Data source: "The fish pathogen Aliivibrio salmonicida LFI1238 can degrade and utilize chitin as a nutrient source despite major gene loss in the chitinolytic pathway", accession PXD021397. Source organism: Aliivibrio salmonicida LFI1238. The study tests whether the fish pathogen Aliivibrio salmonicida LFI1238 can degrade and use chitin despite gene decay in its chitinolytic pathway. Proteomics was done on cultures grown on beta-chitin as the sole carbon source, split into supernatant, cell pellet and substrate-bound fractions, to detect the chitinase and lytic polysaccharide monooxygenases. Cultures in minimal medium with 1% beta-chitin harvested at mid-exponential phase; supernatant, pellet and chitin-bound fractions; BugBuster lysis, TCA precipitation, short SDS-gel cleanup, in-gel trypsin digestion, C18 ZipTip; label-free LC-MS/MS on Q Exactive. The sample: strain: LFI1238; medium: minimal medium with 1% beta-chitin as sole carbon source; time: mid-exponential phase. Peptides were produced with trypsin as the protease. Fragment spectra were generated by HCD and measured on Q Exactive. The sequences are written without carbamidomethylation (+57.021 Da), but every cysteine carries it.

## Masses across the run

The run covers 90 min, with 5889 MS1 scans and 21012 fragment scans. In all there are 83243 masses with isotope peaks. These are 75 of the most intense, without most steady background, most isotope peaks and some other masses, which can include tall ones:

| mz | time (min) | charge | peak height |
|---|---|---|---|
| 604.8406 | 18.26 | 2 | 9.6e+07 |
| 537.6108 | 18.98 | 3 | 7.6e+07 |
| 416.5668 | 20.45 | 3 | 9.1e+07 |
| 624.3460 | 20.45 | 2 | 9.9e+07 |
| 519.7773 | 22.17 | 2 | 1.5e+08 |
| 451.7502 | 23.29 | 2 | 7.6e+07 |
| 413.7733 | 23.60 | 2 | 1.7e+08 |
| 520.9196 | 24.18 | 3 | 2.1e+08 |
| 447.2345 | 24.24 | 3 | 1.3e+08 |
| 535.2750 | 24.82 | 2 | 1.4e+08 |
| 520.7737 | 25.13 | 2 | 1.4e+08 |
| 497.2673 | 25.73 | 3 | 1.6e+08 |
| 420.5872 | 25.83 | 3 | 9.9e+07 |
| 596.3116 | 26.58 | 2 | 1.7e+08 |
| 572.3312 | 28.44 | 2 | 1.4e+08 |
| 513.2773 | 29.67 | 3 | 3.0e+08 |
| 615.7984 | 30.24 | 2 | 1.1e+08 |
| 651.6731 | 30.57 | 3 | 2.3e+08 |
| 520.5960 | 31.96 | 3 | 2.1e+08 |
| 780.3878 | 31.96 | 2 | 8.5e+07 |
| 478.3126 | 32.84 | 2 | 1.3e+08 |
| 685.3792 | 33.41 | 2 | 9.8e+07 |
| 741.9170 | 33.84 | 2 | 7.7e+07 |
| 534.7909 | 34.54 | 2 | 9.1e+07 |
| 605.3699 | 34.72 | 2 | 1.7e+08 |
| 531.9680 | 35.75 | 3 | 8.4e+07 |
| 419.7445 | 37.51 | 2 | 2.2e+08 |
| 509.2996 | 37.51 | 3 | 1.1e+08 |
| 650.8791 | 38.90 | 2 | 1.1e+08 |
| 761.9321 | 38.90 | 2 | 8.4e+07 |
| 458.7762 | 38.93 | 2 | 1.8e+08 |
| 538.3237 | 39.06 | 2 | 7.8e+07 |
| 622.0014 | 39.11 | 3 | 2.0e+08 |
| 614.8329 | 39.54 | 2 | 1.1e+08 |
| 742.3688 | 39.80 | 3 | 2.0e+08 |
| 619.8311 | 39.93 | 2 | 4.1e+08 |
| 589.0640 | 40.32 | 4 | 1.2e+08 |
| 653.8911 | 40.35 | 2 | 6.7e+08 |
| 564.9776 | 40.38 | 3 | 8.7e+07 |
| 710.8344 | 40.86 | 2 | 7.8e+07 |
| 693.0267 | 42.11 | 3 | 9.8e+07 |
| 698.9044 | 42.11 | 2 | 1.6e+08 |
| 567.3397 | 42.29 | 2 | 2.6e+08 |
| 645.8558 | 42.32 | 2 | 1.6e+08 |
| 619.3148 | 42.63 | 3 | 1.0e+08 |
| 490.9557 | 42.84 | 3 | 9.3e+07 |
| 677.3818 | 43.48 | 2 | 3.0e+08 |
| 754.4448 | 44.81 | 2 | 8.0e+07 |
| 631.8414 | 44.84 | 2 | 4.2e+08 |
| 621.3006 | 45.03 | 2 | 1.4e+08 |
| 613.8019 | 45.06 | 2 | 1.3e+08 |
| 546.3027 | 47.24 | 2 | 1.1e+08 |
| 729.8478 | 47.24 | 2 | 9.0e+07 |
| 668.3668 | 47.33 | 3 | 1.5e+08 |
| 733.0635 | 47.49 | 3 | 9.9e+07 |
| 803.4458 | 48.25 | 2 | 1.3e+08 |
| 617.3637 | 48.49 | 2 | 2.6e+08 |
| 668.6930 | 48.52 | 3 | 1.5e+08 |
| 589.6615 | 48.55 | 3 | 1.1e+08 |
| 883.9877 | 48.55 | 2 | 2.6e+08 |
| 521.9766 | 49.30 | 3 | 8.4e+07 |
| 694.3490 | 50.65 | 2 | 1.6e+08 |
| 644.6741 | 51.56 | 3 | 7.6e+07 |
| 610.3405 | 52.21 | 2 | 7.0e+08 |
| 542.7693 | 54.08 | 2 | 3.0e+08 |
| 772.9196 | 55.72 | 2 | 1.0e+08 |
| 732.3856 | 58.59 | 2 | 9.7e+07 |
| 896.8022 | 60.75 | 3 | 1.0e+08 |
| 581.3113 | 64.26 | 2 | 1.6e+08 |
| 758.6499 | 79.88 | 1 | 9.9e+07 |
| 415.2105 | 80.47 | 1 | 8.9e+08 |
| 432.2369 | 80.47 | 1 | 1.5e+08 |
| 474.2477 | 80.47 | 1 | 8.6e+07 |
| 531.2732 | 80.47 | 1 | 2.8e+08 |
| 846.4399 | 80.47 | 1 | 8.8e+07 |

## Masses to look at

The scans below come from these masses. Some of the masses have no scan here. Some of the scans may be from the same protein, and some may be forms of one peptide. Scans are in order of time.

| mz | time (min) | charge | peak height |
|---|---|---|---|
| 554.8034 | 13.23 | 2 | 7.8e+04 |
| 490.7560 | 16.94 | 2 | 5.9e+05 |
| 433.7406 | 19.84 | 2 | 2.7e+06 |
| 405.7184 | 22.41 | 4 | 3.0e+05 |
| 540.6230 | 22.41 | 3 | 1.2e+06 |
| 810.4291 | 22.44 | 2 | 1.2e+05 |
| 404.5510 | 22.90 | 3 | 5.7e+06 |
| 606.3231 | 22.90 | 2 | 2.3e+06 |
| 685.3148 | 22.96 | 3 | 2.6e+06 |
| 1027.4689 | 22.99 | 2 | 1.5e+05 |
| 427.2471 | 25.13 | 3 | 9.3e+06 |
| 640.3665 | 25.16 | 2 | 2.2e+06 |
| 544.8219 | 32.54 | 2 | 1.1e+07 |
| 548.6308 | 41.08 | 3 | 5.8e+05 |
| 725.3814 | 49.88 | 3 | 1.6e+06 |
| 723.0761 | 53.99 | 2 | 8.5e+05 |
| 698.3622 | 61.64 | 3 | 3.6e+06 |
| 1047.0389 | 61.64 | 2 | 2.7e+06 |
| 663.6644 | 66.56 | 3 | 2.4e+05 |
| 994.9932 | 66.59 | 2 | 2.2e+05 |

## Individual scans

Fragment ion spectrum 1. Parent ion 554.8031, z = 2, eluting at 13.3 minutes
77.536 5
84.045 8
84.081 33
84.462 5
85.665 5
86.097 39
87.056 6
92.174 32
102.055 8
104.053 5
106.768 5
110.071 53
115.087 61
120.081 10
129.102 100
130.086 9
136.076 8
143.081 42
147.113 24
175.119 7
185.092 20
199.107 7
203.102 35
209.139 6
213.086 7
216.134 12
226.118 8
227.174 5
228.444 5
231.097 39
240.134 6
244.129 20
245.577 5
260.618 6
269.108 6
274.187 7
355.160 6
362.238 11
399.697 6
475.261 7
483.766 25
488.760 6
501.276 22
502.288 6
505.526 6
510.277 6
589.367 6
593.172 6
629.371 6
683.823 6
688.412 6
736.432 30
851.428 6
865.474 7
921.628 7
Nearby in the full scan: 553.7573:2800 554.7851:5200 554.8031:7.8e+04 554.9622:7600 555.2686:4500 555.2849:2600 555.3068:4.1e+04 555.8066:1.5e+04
ID: AATEFINSKK - 99%
Peak assignments:
| m/z | ion |
|---|---|
| 84.05 | imm(E-H2O) |
| 84.08 | imm(K-NH3) |
| 86.10 | imm(L/I) |
| 87.06 | imm(N) |
| 102.06 | imm(E) |
| 115.09 | a2 |
| 120.08 | imm(F) |
| 129.10 | y1-H2O |
| 130.09 | y1-NH3 |
| 143.08 | b2 |
| 147.11 | y1 |
| 216.13 | a3 |
| 226.12 | b3-H2O |
| 244.13 | b3 |
| 355.16 | b4-H2O |
| 362.24 | y3 |
| 483.77 | y8++ |
| 510.28 | y9-H2O++ |
| 589.37 | y5 |
| 736.43 | y6 |
| 865.47 | y7 |

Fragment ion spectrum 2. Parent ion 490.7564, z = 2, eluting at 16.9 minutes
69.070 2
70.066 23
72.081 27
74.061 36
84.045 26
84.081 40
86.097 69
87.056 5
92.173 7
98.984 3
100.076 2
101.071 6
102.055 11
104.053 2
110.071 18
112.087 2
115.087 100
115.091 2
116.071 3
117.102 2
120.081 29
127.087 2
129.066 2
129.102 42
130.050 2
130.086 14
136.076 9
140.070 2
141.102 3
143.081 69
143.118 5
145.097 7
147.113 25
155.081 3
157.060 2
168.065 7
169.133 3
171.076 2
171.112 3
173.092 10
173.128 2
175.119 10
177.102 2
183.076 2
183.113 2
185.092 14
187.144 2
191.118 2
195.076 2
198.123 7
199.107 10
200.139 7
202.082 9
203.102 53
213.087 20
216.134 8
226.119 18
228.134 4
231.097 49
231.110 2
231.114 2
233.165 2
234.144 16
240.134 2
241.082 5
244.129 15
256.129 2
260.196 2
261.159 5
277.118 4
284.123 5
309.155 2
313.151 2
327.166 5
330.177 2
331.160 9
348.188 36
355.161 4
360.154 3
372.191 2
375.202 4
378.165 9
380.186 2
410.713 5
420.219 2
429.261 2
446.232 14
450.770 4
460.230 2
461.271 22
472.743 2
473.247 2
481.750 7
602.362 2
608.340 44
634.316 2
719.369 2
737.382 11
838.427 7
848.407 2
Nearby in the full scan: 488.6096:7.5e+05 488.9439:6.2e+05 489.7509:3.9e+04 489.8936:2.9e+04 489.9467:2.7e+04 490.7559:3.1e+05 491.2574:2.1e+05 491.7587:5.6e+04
Relative to scan 1, this peptide measures about 128.09 Da lighter. Shared peaks include scan 1's b2, b3 and y1. Shifted by that mass: that scan's y3 to 234.14 (y2 here), y5 to 461.27 (y4 here), y6 to 608.34 (y5 here), y7 to 737.38 (y6 here).
ID: AATEFINSK - 99%
Peak assignments:
| m/z | ion |
|---|---|
| 74.06 | imm(T) |
| 84.05 | imm(E-H2O) |
| 84.08 | imm(K-NH3) |
| 86.10 | imm(L/I) |
| 87.06 | imm(N) |
| 102.06 | imm(E) |
| 115.09 | a2 |
| 120.08 | imm(F) |
| 129.10 | y1-H2O |
| 130.09 | y1-NH3 |
| 143.08 | b2 |
| 145.10 | int AT-CO |
| 147.11 | y1 |
| 155.08 | int AT-H2O |
| 173.09 | int AT |
| 200.14 | int IN-CO |
| 202.08 | int NS |
| 203.10 | int TE-CO |
| 213.09 | int TE-H2O |
| 216.13 | a3 |
| 226.12 | b3-H2O |
| 228.13 | int IN |
| 231.10 | int TE |
| 233.17 | int FI-CO |
| 234.14 | y2 |
| 244.13 | b3 |
| 261.16 | int FI |
| 277.12 | int EF |
| 330.18 | y3-H2O |
| 331.16 | y3-NH3 |
| 348.19 | y3 |
| 355.16 | b4-H2O |
| 360.15 | int TEF-H2O |
| 375.20 | int FIN |
| 378.17 | int TEF |
| 410.71 | y7-H2O++ |
| 446.23 | y8-H2O++ |
| 461.27 | y4 |
| 481.75 | precursor-H2O++ |
| 608.34 | y5 |
| 719.37 | y6-H2O |
| 737.38 | y6 |
| 838.43 | y7 |

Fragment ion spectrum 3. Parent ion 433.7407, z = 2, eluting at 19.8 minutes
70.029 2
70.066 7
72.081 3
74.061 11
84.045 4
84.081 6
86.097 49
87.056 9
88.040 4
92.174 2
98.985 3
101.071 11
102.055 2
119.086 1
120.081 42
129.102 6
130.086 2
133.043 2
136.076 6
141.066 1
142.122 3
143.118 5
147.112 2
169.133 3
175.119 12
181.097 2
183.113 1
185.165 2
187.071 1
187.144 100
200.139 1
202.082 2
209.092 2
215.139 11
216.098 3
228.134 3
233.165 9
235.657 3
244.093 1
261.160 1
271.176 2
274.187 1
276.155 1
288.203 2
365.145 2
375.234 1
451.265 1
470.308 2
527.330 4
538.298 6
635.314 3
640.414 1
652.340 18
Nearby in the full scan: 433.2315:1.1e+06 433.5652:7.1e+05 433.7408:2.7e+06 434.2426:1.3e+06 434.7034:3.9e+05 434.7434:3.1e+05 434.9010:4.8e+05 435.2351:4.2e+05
ID: TLNSYLR - 99%
Peak assignments:
| m/z | ion |
|---|---|
| 74.06 | a1 |
| 86.10 | imm(L/I) |
| 87.06 | imm(N) |
| 136.08 | imm(Y) |
| 175.12 | y1 |
| 187.14 | a2 |
| 200.14 | int LN-CO |
| 202.08 | int NS |
| 215.14 | b2 |
| 228.13 | int LN |
| 271.18 | y2-NH3 |
| 288.20 | y2 |
| 365.15 | int NSY |
| 451.27 | y3 |
| 538.30 | y4 |
| 635.31 | y5-NH3 |
| 652.34 | y5 |

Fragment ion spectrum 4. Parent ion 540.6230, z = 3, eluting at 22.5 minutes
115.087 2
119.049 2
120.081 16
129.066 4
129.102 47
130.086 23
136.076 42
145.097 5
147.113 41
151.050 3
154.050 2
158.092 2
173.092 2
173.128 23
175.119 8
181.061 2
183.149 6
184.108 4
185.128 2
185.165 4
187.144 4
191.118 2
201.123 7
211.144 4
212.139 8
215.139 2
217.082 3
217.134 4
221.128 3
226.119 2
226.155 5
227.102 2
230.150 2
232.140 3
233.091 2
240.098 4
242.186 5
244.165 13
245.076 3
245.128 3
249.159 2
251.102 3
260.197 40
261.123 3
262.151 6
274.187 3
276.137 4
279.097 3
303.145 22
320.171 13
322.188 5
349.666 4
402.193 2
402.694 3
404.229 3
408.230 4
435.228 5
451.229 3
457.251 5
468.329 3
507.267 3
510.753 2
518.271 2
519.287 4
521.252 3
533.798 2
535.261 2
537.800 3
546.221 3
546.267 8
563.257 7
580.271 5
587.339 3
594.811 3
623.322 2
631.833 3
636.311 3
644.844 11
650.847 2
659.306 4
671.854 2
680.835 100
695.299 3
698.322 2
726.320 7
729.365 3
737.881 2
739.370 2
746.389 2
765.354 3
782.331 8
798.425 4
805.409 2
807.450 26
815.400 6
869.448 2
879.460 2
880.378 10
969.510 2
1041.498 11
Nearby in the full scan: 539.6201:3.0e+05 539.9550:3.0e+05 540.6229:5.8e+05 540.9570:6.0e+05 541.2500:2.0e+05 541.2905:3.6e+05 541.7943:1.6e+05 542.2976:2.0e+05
ID: YRPELRPFEGDIK - 99%
Peak assignments:
| m/z | ion |
|---|---|
| 120.08 | imm(F) |
| 129.10 | y1-H2O |
| 130.09 | y1-NH3 |
| 136.08 | imm(Y) |
| 147.11 | y1 |
| 217.13 | int PF-CO |
| 227.10 | int PE |
| 242.19 | y2-H2O |
| 245.13 | int PF |
| 260.20 | y2 |
| 303.15 | b2-NH3 |
| 320.17 | b2 |
| 408.23 | b6++ |
| 518.27 | a4 |
| 537.80 | y9++ |
| 546.22 | int PFEGD |
| 546.27 | b4 |
| 594.81 | b9++ |
| 623.32 | b10++ |
| 650.85 | y11++ |
| 659.31 | int PFEGDI |
| 680.84 | b11++ |
| 798.43 | b6-NH3 |
| 805.41 | y7 |

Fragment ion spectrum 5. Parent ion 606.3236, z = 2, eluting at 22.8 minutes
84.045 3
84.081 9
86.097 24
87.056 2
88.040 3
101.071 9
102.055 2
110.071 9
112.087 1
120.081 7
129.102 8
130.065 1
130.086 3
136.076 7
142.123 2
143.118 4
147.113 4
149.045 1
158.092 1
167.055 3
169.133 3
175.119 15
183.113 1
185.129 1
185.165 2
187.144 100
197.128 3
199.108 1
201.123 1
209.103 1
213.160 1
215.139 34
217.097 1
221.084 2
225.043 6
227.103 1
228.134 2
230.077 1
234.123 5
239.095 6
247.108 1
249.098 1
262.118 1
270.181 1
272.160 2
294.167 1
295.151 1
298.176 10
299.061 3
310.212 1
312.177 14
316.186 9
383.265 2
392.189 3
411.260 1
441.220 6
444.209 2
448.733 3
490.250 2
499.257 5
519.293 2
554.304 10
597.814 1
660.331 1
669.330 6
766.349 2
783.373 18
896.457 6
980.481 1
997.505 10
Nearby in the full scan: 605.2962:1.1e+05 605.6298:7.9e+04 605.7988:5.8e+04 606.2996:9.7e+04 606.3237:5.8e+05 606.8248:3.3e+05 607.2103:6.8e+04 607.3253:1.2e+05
ID: TLTLNDIEHR - 99%
Peak assignments:
| m/z | ion |
|---|---|
| 84.05 | imm(E-H2O) |
| 86.10 | imm(L/I) |
| 87.06 | imm(N) |
| 88.04 | imm(D) |
| 102.06 | imm(E) |
| 110.07 | imm(H) |
| 112.09 | imm(R-NH3) |
| 158.09 | y1-NH3 |
| 175.12 | y1 |
| 187.14 | a2 |
| 197.13 | b2-H2O |
| 215.14 | b2 |
| 228.13 | int LN |
| 230.08 | int ND |
| 294.17 | y2-H2O |
| 295.15 | y2-NH3 |
| 298.18 | b3-H2O |
| 312.18 | y2 |
| 316.19 | b3 |
| 392.19 | y6++ |
| 411.26 | b4-H2O |
| 441.22 | y3 |
| 444.21 | int TLND |
| 448.73 | y7++ |
| 490.25 | y8-H2O++ |
| 499.26 | y8++ |
| 554.30 | y4 |
| 597.81 | precursor-NH3++ |
| 669.33 | y5 |
| 766.35 | y6-NH3 |
| 783.37 | y6 |
| 896.46 | y7 |
| 980.48 | y8-NH3 |
| 997.51 | y8 |

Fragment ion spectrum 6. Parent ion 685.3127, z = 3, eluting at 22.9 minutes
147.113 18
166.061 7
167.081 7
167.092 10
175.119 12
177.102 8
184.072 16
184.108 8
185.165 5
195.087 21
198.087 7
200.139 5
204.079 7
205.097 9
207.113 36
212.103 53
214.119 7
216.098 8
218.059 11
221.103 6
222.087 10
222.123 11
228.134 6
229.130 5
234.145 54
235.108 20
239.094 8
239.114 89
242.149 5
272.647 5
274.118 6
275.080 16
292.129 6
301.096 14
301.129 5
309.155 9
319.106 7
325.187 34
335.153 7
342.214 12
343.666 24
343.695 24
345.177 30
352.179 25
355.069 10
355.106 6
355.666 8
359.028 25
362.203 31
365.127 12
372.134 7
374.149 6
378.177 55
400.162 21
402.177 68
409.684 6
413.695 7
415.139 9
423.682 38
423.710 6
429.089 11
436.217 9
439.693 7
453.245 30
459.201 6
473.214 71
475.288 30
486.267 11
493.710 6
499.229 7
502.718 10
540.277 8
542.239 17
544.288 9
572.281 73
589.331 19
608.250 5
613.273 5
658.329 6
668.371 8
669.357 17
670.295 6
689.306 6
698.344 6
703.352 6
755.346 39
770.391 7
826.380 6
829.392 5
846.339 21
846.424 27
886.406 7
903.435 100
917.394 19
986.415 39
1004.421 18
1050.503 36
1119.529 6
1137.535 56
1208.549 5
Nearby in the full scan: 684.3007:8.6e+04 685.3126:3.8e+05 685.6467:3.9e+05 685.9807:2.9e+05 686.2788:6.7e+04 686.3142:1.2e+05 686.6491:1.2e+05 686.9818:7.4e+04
ID: THYAVNCASFGCPNLQSK - 99%
Peak assignments:
| m/z | ion |
|---|---|
| 147.11 | y1 |
| 177.10 | int FG-CO |
| 184.11 | int PN-CO |
| 198.09 | int QS-H2O |
| 200.14 | int NL-CO |
| 205.10 | int FG |
| 207.11 | int YA-CO |
| 212.10 | int PN |
| 214.12 | int VN |
| 216.10 | int QS |
| 218.06 | int GC |
| 221.10 | b2-H2O |
| 228.13 | int NL |
| 234.15 | y2 |
| 235.11 | int YA |
| 239.11 | b2 |
| 242.15 | int LQ |
| 274.12 | int SFG-H2O |
| 275.08 | int NC |
| 292.13 | int SFG |
| 301.10 | int CAS-H2O |
| 301.13 | int HY |
| 319.11 | int CAS |
| 325.19 | int PNL |
| 335.15 | b6-NH3++ |
| 343.67 | b6++ |
| 343.70 | y6++ |
| 345.18 | y3-NH3 |
| 362.20 | y3 |
| 365.13 | int FGC |
| 372.13 | int CPN |
| 374.15 | int VNC |
| 402.18 | b3 |
| 423.68 | b7++ |
| 423.71 | y7++ |
| 453.25 | int PNLQ |
| 459.20 | b8++ |
| 473.21 | b4 |
| 475.29 | y4 |
| 493.71 | b9-H2O++ |
| 502.72 | b9++ |
| 540.28 | int PNLQS |
| 544.29 | a5 |
| 572.28 | b5 |
| 589.33 | y5 |
| 668.37 | y6-H2O |
| 669.36 | y6-NH3 |
| 829.39 | y7-NH3 |
| 886.41 | y8-NH3 |
| 903.44 | y8 |
| 917.39 | b8 |
| 986.42 | b9-H2O |
| 1004.42 | b9 |
| 1050.50 | y9 |
| 1119.53 | y10-H2O |
| 1137.54 | y10 |

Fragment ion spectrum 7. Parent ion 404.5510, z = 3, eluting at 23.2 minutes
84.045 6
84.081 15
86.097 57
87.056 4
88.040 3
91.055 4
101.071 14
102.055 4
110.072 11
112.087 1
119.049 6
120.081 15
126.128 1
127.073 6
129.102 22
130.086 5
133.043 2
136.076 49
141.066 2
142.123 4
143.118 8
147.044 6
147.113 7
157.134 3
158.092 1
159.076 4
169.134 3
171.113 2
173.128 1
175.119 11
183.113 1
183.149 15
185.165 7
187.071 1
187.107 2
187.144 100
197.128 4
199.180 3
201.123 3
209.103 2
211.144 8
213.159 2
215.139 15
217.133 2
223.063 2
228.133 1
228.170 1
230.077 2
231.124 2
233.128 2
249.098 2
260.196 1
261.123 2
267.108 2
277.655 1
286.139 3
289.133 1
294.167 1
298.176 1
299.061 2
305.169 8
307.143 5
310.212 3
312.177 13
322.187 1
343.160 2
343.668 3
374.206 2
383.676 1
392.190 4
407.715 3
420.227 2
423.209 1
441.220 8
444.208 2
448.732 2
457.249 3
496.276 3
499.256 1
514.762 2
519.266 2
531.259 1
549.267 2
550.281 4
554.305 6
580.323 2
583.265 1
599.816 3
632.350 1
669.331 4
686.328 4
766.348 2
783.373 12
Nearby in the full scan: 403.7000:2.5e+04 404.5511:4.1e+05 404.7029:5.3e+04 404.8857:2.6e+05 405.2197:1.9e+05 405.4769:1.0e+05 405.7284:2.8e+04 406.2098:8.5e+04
Same neutral mass as scan 5, in a different charge state and at about the same time. Shared peaks include that scan's y2, y3, y4, y5, y6, y6++, y7++ and y8++.
ID: TLTLNDIEHR - 99%
Peak assignments:
| m/z | ion |
|---|---|
| 84.05 | imm(E-H2O) |
| 86.10 | imm(L/I) |
| 87.06 | imm(N) |
| 88.04 | imm(D) |
| 102.06 | imm(E) |
| 110.07 | imm(H) |
| 112.09 | imm(R-NH3) |
| 158.09 | y1-NH3 |
| 175.12 | y1 |
| 187.14 | a2 |
| 197.13 | b2-H2O |
| 215.14 | b2 |
| 228.13 | int LN |
| 230.08 | int ND |
| 249.10 | int EH-H2O |
| 267.11 | int EH |
| 277.66 | y4++ |
| 294.17 | y2-H2O |
| 298.18 | b3-H2O |
| 312.18 | y2 |
| 343.16 | int LND |
| 383.68 | y6-NH3++ |
| 392.19 | y6++ |
| 423.21 | y3-H2O |
| 441.22 | y3 |
| 444.21 | int TLND |
| 448.73 | y7++ |
| 499.26 | y8++ |
| 519.27 | b9++ |
| 554.31 | y4 |
| 669.33 | y5 |
| 766.35 | y6-NH3 |
| 783.37 | y6 |

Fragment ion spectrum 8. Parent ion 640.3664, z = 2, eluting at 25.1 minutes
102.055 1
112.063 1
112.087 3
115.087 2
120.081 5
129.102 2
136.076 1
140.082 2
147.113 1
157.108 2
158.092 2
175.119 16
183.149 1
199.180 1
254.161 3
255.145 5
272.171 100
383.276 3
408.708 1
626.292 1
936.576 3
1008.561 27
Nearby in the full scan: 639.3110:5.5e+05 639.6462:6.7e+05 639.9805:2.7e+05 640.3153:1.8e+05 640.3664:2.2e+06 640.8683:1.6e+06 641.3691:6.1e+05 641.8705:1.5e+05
ID: ILRPIWNDPR - 90%
Peak assignments:
| m/z | ion |
|---|---|
| 112.09 | imm(R-NH3) |
| 157.11 | y1-H2O |
| 158.09 | y1-NH3 |
| 175.12 | y1 |
| 199.18 | a2 |
| 254.16 | y2-H2O |
| 255.15 | y2-NH3 |
| 272.17 | y2 |
| 383.28 | b3 |
| 626.29 | int PIWND |
| 1008.56 | b8 |

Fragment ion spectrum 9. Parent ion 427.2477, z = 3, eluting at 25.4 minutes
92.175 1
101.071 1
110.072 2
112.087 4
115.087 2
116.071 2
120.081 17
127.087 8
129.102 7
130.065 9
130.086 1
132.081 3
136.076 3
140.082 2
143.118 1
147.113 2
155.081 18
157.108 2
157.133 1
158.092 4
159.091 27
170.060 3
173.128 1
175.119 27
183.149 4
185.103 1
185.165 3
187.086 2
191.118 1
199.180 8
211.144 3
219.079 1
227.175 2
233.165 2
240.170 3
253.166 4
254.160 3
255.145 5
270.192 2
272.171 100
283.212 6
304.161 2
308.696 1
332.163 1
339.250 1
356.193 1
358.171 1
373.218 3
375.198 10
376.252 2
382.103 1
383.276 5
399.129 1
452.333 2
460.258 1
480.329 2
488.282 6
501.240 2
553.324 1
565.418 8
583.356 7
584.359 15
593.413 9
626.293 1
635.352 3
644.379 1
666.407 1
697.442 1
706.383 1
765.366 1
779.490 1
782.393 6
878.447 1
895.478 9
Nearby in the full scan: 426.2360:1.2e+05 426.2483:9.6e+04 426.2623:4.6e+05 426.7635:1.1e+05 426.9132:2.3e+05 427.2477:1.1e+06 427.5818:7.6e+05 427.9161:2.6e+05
The same neutral mass as scan 8, at another charge and at about the same time. The peaks in common include that scan's b3, y1 and y2.
ID: ILRPIWNDPR - 99%
Peak assignments:
| m/z | ion |
|---|---|
| 112.09 | imm(R-NH3) |
| 157.11 | y1-H2O |
| 158.09 | y1-NH3 |
| 159.09 | imm(W) |
| 175.12 | y1 |
| 183.15 | int PI-CO |
| 199.18 | a2 |
| 211.14 | int PI |
| 227.18 | b2 |
| 254.16 | y2-H2O |
| 255.15 | y2-NH3 |
| 270.19 | int LR |
| 272.17 | y2 |
| 383.28 | b3 |
| 452.33 | a4 |
| 480.33 | b4 |
| 501.24 | y4 |
| 553.32 | int RPIW |
| 565.42 | a5 |
| 593.41 | b5 |
| 626.29 | int PIWND |
| 779.49 | b6 |
| 782.39 | y6-H2O |

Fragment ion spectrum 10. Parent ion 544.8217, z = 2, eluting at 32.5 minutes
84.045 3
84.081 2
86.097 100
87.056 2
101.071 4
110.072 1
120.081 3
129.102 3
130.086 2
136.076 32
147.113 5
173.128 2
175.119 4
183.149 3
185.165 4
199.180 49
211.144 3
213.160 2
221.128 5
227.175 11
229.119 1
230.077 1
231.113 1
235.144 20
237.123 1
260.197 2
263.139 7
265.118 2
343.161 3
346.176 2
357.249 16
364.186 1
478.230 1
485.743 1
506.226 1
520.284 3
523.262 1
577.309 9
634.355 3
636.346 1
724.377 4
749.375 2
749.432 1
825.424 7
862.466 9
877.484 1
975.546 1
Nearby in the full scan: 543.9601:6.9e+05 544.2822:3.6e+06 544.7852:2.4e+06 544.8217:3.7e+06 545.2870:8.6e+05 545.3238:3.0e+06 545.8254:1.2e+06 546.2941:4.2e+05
ID: IILDNYPIK - 99%
Peak assignments:
| m/z | ion |
|---|---|
| 84.08 | imm(K-NH3) |
| 86.10 | imm(L/I) |
| 87.06 | imm(N) |
| 129.10 | y1-H2O |
| 130.09 | y1-NH3 |
| 136.08 | imm(Y) |
| 147.11 | y1 |
| 183.15 | int PI-CO |
| 199.18 | a2 |
| 211.14 | int PI |
| 227.18 | b2 |
| 229.12 | int LD |
| 230.08 | int DN |
| 260.20 | y2 |
| 343.16 | int LDN |
| 357.25 | y3 |
| 506.23 | int LDNY |
| 634.36 | y5 |
| 749.38 | y6 |
| 862.47 | y7 |
| 975.55 | y8 |
Looks chimeric with: VYTFGPTFR/2 at m/z 544.28, with y1 175.12, b2 263.14, b3 364.19, y4 520.28, y5 577.31, y6 724.38, y7 825.42

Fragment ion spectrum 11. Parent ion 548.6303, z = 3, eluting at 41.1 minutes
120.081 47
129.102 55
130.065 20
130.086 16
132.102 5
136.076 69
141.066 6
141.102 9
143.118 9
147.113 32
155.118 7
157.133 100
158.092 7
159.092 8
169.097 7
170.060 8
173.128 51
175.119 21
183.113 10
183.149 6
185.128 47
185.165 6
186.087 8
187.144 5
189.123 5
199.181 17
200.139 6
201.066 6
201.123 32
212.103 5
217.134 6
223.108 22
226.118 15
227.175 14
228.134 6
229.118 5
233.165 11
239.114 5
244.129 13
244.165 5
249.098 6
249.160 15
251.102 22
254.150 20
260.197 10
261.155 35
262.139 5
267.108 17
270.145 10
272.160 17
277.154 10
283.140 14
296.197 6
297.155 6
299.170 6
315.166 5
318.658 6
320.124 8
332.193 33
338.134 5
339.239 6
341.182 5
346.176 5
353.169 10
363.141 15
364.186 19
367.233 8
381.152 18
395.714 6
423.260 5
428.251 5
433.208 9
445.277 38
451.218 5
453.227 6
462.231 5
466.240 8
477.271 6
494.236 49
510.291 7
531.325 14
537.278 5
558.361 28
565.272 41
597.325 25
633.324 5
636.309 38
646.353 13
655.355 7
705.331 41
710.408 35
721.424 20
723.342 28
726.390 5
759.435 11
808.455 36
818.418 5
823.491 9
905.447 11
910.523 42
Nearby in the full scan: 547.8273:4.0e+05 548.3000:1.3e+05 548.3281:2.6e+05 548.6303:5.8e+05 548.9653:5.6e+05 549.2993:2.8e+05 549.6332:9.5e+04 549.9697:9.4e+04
ID: HENLAASLSYILANK - 99%
Peak assignments:
| m/z | ion |
|---|---|
| 129.10 | y1-H2O |
| 130.09 | y1-NH3 |
| 136.08 | imm(Y) |
| 147.11 | y1 |
| 239.11 | a2 |
| 244.13 | y2-NH3 |
| 249.10 | b2-H2O |
| 254.15 | int ASL-H2O |
| 261.16 | y2 |
| 267.11 | b2 |
| 272.16 | int ASL |
| 283.14 | b5++ |
| 299.17 | int NLA |
| 315.17 | y3-NH3 |
| 318.66 | b6++ |
| 332.19 | y3 |
| 346.18 | int LSY-H2O |
| 353.17 | b7-H2O++ |
| 363.14 | b3-H2O |
| 364.19 | int LSY |
| 381.15 | b3 |
| 428.25 | y4-NH3 |
| 445.28 | y4 |
| 451.22 | int SLSY |
| 453.23 | b9-H2O++ |
| 462.23 | b9++ |
| 466.24 | a4 |
| 477.27 | int LSYI |
| 494.24 | b4 |
| 537.28 | a5 |
| 558.36 | y5 |
| 565.27 | b5 |
| 636.31 | b6 |
| 705.33 | b7-H2O |
| 721.42 | y6 |
| 723.34 | b7 |
| 808.46 | y7 |
| 818.42 | b8-H2O |
| 905.45 | b9-H2O |

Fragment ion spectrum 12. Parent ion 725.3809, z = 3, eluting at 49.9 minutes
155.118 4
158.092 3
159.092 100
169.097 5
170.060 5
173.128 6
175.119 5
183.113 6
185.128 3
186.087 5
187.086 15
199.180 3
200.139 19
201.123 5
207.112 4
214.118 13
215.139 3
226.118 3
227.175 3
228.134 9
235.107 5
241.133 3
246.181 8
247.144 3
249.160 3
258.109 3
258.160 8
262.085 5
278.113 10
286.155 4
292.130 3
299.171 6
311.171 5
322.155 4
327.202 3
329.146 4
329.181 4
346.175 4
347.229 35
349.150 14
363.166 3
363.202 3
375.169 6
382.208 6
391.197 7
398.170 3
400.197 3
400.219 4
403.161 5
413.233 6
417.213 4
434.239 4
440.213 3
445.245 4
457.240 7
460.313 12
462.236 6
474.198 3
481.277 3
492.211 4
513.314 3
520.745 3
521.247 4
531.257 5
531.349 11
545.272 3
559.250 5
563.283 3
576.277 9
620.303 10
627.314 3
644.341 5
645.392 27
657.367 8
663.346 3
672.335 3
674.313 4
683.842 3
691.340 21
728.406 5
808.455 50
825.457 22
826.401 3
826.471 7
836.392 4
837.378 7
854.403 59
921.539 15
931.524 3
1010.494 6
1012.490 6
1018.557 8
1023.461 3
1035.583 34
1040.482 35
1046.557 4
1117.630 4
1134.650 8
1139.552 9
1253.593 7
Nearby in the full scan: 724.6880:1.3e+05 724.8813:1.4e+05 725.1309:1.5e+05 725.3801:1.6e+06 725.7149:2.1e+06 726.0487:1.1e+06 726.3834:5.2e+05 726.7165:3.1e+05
ID: KAEQYAYWVNLYNAITVK - 99%
Peak assignments:
| m/z | ion |
|---|---|
| 158.09 | int NA-CO |
| 159.09 | imm(W) |
| 173.13 | int TV-CO |
| 183.11 | b2-NH3 |
| 185.13 | int AI |
| 186.09 | int NA |
| 200.14 | b2 |
| 201.12 | int TV |
| 207.11 | int YA-CO |
| 214.12 | int VN |
| 215.14 | int IT |
| 228.13 | int NL |
| 235.11 | int YA |
| 246.18 | y2 |
| 258.11 | int EQ |
| 258.16 | int WV-CO |
| 278.11 | int YN |
| 286.16 | int WV |
| 292.13 | int QY |
| 299.17 | int NAI |
| 311.17 | b3-H2O |
| 327.20 | int VNL |
| 329.15 | int AEQ |
| 329.18 | b3 |
| 346.18 | b6++ |
| 347.23 | y3 |
| 349.15 | int YNA |
| 363.17 | int QYA |
| 391.20 | int NLY |
| 398.17 | int YAY |
| 400.20 | int WVN |
| 400.22 | int NAIT |
| 440.21 | b4-NH3 |
| 457.24 | b4 |
| 460.31 | y4 |
| 462.24 | int LYNA |
| 492.21 | int AEQY |
| 520.75 | b8++ |
| 521.25 | b8++ 13C |
| 531.35 | y5 |
| 620.30 | b5 |
| 645.39 | y6 |
| 663.35 | a6 |
| 674.31 | b6-NH3 |
| 683.84 | b11++ |
| 691.34 | b6 |
| 808.46 | y7 |
| 836.39 | b7-H2O |
| 837.38 | b7-NH3 |
| 854.40 | b7 |
| 921.54 | y8 |
| 1012.49 | a8 |
| 1018.56 | y9-NH3 |
| 1023.46 | b8-NH3 |
| 1035.58 | y9 |
| 1040.48 | b8 |
| 1117.63 | y10-NH3 |
| 1134.65 | y10 |
| 1139.55 | b9 |
| 1253.59 | b10 |

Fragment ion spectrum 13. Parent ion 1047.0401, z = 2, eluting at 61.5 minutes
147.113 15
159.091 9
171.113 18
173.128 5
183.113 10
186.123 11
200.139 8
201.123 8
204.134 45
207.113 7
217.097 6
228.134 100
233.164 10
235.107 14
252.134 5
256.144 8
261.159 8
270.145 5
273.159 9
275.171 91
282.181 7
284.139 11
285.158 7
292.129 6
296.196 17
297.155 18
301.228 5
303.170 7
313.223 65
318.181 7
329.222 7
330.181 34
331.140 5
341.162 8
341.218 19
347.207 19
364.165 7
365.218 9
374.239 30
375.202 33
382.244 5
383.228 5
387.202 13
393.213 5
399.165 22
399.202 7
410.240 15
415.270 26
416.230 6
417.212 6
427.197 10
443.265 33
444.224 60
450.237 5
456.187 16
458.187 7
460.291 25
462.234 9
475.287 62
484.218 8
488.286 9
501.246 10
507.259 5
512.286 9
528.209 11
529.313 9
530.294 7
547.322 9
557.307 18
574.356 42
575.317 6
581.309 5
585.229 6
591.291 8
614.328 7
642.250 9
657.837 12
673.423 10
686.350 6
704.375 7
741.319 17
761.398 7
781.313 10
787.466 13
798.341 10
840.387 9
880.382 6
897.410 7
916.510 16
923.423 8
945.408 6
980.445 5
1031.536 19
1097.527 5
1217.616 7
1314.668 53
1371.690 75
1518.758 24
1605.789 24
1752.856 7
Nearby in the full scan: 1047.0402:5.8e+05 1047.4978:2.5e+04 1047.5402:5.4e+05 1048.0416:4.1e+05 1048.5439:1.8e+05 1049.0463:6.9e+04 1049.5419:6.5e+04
ID: LGGLFSFGPWDENVVTVAGK - 99%
Peak assignments:
| m/z | ion |
|---|---|
| 147.11 | y1 |
| 159.09 | imm(W) |
| 171.11 | b2 |
| 173.13 | int VT-CO |
| 183.11 | int VT-H2O |
| 186.12 | y2-H2O |
| 200.14 | a3 |
| 201.12 | int VT |
| 204.13 | y2 |
| 207.11 | int FS-CO |
| 217.10 | int FS-H2O |
| 228.13 | b3 |
| 233.16 | int LF-CO |
| 235.11 | int FS |
| 256.14 | int PW-CO |
| 261.16 | int LF |
| 275.17 | y3 |
| 284.14 | int PW |
| 292.13 | int SFG |
| 313.22 | a4 |
| 318.18 | int GLF |
| 341.16 | int GPW |
| 341.22 | b4 |
| 374.24 | y4 |
| 375.20 | int GGLF |
| 399.17 | int PWD |
| 456.19 | int GPWD |
| 458.19 | int DENV |
| 460.29 | a5 |
| 475.29 | y5 |
| 488.29 | b5 |
| 528.21 | int PWDE |
| 547.32 | a6 |
| 557.31 | b6-H2O |
| 574.36 | y6 |
| 575.32 | b6 |
| 642.25 | int PWDEN |
| 657.84 | y12++ |
| 673.42 | y7 |
| 686.35 | y13++ |
| 704.38 | b7-H2O |
| 741.32 | int PWDENV |
| 761.40 | b8-H2O |
| 787.47 | y8 |
| 916.51 | y9 |
| 1031.54 | y10 |
| 1217.62 | y11 |
| 1314.67 | y12 |
| 1371.69 | y13 |
| 1518.76 | y14 |
| 1605.79 | y15 |
| 1752.86 | y16 |

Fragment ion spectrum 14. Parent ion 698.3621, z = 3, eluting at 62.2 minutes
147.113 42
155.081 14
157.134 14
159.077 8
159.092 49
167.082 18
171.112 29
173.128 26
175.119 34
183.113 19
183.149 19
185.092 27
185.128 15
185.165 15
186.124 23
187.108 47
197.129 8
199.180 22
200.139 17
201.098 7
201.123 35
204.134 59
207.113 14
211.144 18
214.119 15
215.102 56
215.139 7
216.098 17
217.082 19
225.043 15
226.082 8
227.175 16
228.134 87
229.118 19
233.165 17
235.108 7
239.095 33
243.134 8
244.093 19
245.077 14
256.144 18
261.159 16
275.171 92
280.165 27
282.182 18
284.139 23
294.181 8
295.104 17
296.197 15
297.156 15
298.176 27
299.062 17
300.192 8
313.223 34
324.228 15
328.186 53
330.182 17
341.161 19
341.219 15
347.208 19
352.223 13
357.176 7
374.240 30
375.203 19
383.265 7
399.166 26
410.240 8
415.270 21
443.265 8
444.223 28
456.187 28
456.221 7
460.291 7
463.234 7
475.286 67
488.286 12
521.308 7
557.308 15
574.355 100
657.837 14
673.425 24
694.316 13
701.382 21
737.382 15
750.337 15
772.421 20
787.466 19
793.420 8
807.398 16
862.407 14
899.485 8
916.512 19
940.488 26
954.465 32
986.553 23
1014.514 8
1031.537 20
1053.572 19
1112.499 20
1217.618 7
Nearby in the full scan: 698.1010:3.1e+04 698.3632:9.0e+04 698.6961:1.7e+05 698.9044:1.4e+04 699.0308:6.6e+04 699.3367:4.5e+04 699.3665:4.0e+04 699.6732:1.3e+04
The same neutral mass as scan 13, at another charge. The peaks in common include that scan's y5, y6, y7, y8, y9, y10, y11 and y12++.
ID: LGGLFSFGPWDENVVTVAGK - 99%
Peak assignments:
| m/z | ion |
|---|---|
| 147.11 | y1 |
| 159.09 | imm(W) |
| 171.11 | b2 |
| 186.12 | y2-H2O |
| 187.11 | y2-NH3 |
| 200.14 | a3 |
| 204.13 | y2 |
| 228.13 | b3 |
| 275.17 | y3 |
| 282.18 | int VVT-H2O |
| 300.19 | int VVT |
| 313.22 | a4 |
| 341.16 | int GPW |
| 341.22 | b4 |
| 374.24 | y4 |
| 375.20 | int GGLF |
| 399.17 | int PWD |
| 456.19 | int GPWD |
| 460.29 | a5 |
| 475.29 | y5 |
| 488.29 | b5 |
| 557.31 | b6-H2O |
| 574.36 | y6 |
| 657.84 | y12++ |
| 673.43 | y7 |
| 787.47 | y8 |
| 899.49 | y9-NH3 |
| 916.51 | y9 |
| 1014.51 | y10-NH3 |
| 1031.54 | y10 |
| 1217.62 | y11 |

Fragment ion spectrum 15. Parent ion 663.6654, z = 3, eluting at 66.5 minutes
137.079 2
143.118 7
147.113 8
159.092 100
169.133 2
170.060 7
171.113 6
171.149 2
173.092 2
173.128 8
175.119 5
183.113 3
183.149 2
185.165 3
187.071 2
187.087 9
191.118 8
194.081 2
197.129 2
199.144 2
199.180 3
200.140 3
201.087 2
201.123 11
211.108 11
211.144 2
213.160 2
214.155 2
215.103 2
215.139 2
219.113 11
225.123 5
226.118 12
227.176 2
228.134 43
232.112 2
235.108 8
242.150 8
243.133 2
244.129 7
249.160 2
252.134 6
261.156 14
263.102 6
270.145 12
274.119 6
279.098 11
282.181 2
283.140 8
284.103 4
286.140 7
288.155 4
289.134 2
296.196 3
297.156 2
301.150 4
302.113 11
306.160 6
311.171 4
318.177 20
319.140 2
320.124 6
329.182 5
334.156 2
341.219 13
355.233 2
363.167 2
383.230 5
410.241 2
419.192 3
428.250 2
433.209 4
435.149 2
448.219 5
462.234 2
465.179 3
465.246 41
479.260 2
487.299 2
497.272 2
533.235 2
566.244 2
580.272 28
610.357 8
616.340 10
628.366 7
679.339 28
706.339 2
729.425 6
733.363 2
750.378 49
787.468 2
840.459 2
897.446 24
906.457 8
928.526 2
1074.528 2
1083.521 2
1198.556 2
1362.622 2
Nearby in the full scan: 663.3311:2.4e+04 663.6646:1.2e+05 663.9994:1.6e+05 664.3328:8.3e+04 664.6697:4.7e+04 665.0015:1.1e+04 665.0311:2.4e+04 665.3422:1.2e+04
ID: VQLSSIYDWFAVDFGNK - 99%
Peak assignments:
| m/z | ion |
|---|---|
| 143.12 | int AV-CO |
| 147.11 | y1 |
| 159.09 | imm(W) |
| 171.11 | int AV |
| 173.13 | int LS-CO |
| 183.11 | int LS-H2O |
| 191.12 | int FA-CO |
| 200.14 | a2 |
| 201.12 | int LS |
| 211.11 | b2-NH3 |
| 214.16 | int QL-CO |
| 215.10 | int VD |
| 219.11 | int FA |
| 228.13 | b2 |
| 235.11 | int DF-CO |
| 242.15 | int QL |
| 244.13 | y2-NH3 |
| 261.16 | y2 |
| 263.10 | int DF |
| 270.15 | int LSS-H2O |
| 274.12 | int DW-CO |
| 279.10 | int YD |
| 286.14 | int AVD |
| 288.16 | int LSS |
| 301.15 | y3-NH3 |
| 302.11 | int DW |
| 306.16 | int WF-CO |
| 311.17 | int QLS-H2O |
| 318.18 | y3 |
| 319.14 | int FGN |
| 320.12 | int DFG |
| 329.18 | int QLS |
| 334.16 | int WF |
| 341.22 | b3 |
| 410.24 | b4-H2O |
| 419.19 | int VDFG |
| 428.25 | b4 |
| 433.21 | int FAVD |
| 448.22 | y4-NH3 |
| 465.18 | int YDW |
| 465.25 | y4 |
| 497.27 | b5-H2O |
| 580.27 | y5 |
| 610.36 | b6-H2O |
| 628.37 | b6 |
| 679.34 | y6 |
| 750.38 | y7 |
| 897.45 | y8 |
| 906.46 | b8 |
| 1074.53 | b9-H2O |
| 1083.52 | y9 |
| 1198.56 | y10 |
Looks chimeric with: AEYLTQMLLAQIEAIQR/3 at m/z 664.36, with y1 175.12, b2 201.09, y4 487.30, y5 616.34, b6 706.34, y6 729.43, y8 928.53

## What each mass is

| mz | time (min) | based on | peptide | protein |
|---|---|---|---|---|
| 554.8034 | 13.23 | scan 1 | AATEFINSKK | Exported protein (B6ELJ6) |
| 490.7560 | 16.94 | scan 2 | AATEFINSK | Exported protein (B6ELJ6) |
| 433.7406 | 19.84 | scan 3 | TLNSYLR | Exported protein (B6ELJ6) |
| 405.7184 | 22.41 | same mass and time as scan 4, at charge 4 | YRPELRPFEGDIK | Exported protein (B6ELJ6) |
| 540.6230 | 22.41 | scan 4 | YRPELRPFEGDIK | Exported protein (B6ELJ6) |
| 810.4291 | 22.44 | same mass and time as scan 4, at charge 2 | YRPELRPFEGDIK | Exported protein (B6ELJ6) |
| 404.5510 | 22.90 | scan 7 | TLTLNDIEHR | Exported protein (B6ELJ6) |
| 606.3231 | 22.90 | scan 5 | TLTLNDIEHR | Exported protein (B6ELJ6) |
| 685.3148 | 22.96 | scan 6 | THYAVNCASFGCPNLQSK | Exported protein (B6ELJ6) |
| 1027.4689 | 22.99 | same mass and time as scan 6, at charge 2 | THYAVNCASFGCPNLQSK | Exported protein (B6ELJ6) |
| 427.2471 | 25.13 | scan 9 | ILRPIWNDPR | Exported protein (B6ELJ6) |
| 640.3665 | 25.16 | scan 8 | ILRPIWNDPR | Exported protein (B6ELJ6) |
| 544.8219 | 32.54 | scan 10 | IILDNYPIK | Exported protein (B6ELJ6) |
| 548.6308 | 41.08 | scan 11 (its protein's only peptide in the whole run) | HENLAASLSYILANK | cysE (rests on one peptide) |
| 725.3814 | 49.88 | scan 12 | KAEQYAYWVNLYNAITVK | Exported protein (B6ELJ6) |
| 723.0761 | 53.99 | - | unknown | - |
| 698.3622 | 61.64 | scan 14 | LGGLFSFGPWDENVVTVAGK | Exported protein (B6ELJ6) |
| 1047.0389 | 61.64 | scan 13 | LGGLFSFGPWDENVVTVAGK | Exported protein (B6ELJ6) |
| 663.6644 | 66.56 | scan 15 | VQLSSIYDWFAVDFGNK | Exported protein (B6ELJ6) |
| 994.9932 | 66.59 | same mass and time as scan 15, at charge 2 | VQLSSIYDWFAVDFGNK | Exported protein (B6ELJ6) |

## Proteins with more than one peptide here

- Scans 1, 2, 3, 4, 5, 6, 7, 8, 9, 10, 12, 13, 14 and 15: 11 peptides of Exported protein (VSAL_I0373, B6ELJ6). These scans cover residues 93-99, 111-137, 142-199, 213-222, 231-247 and 257-269 of its 279 residues.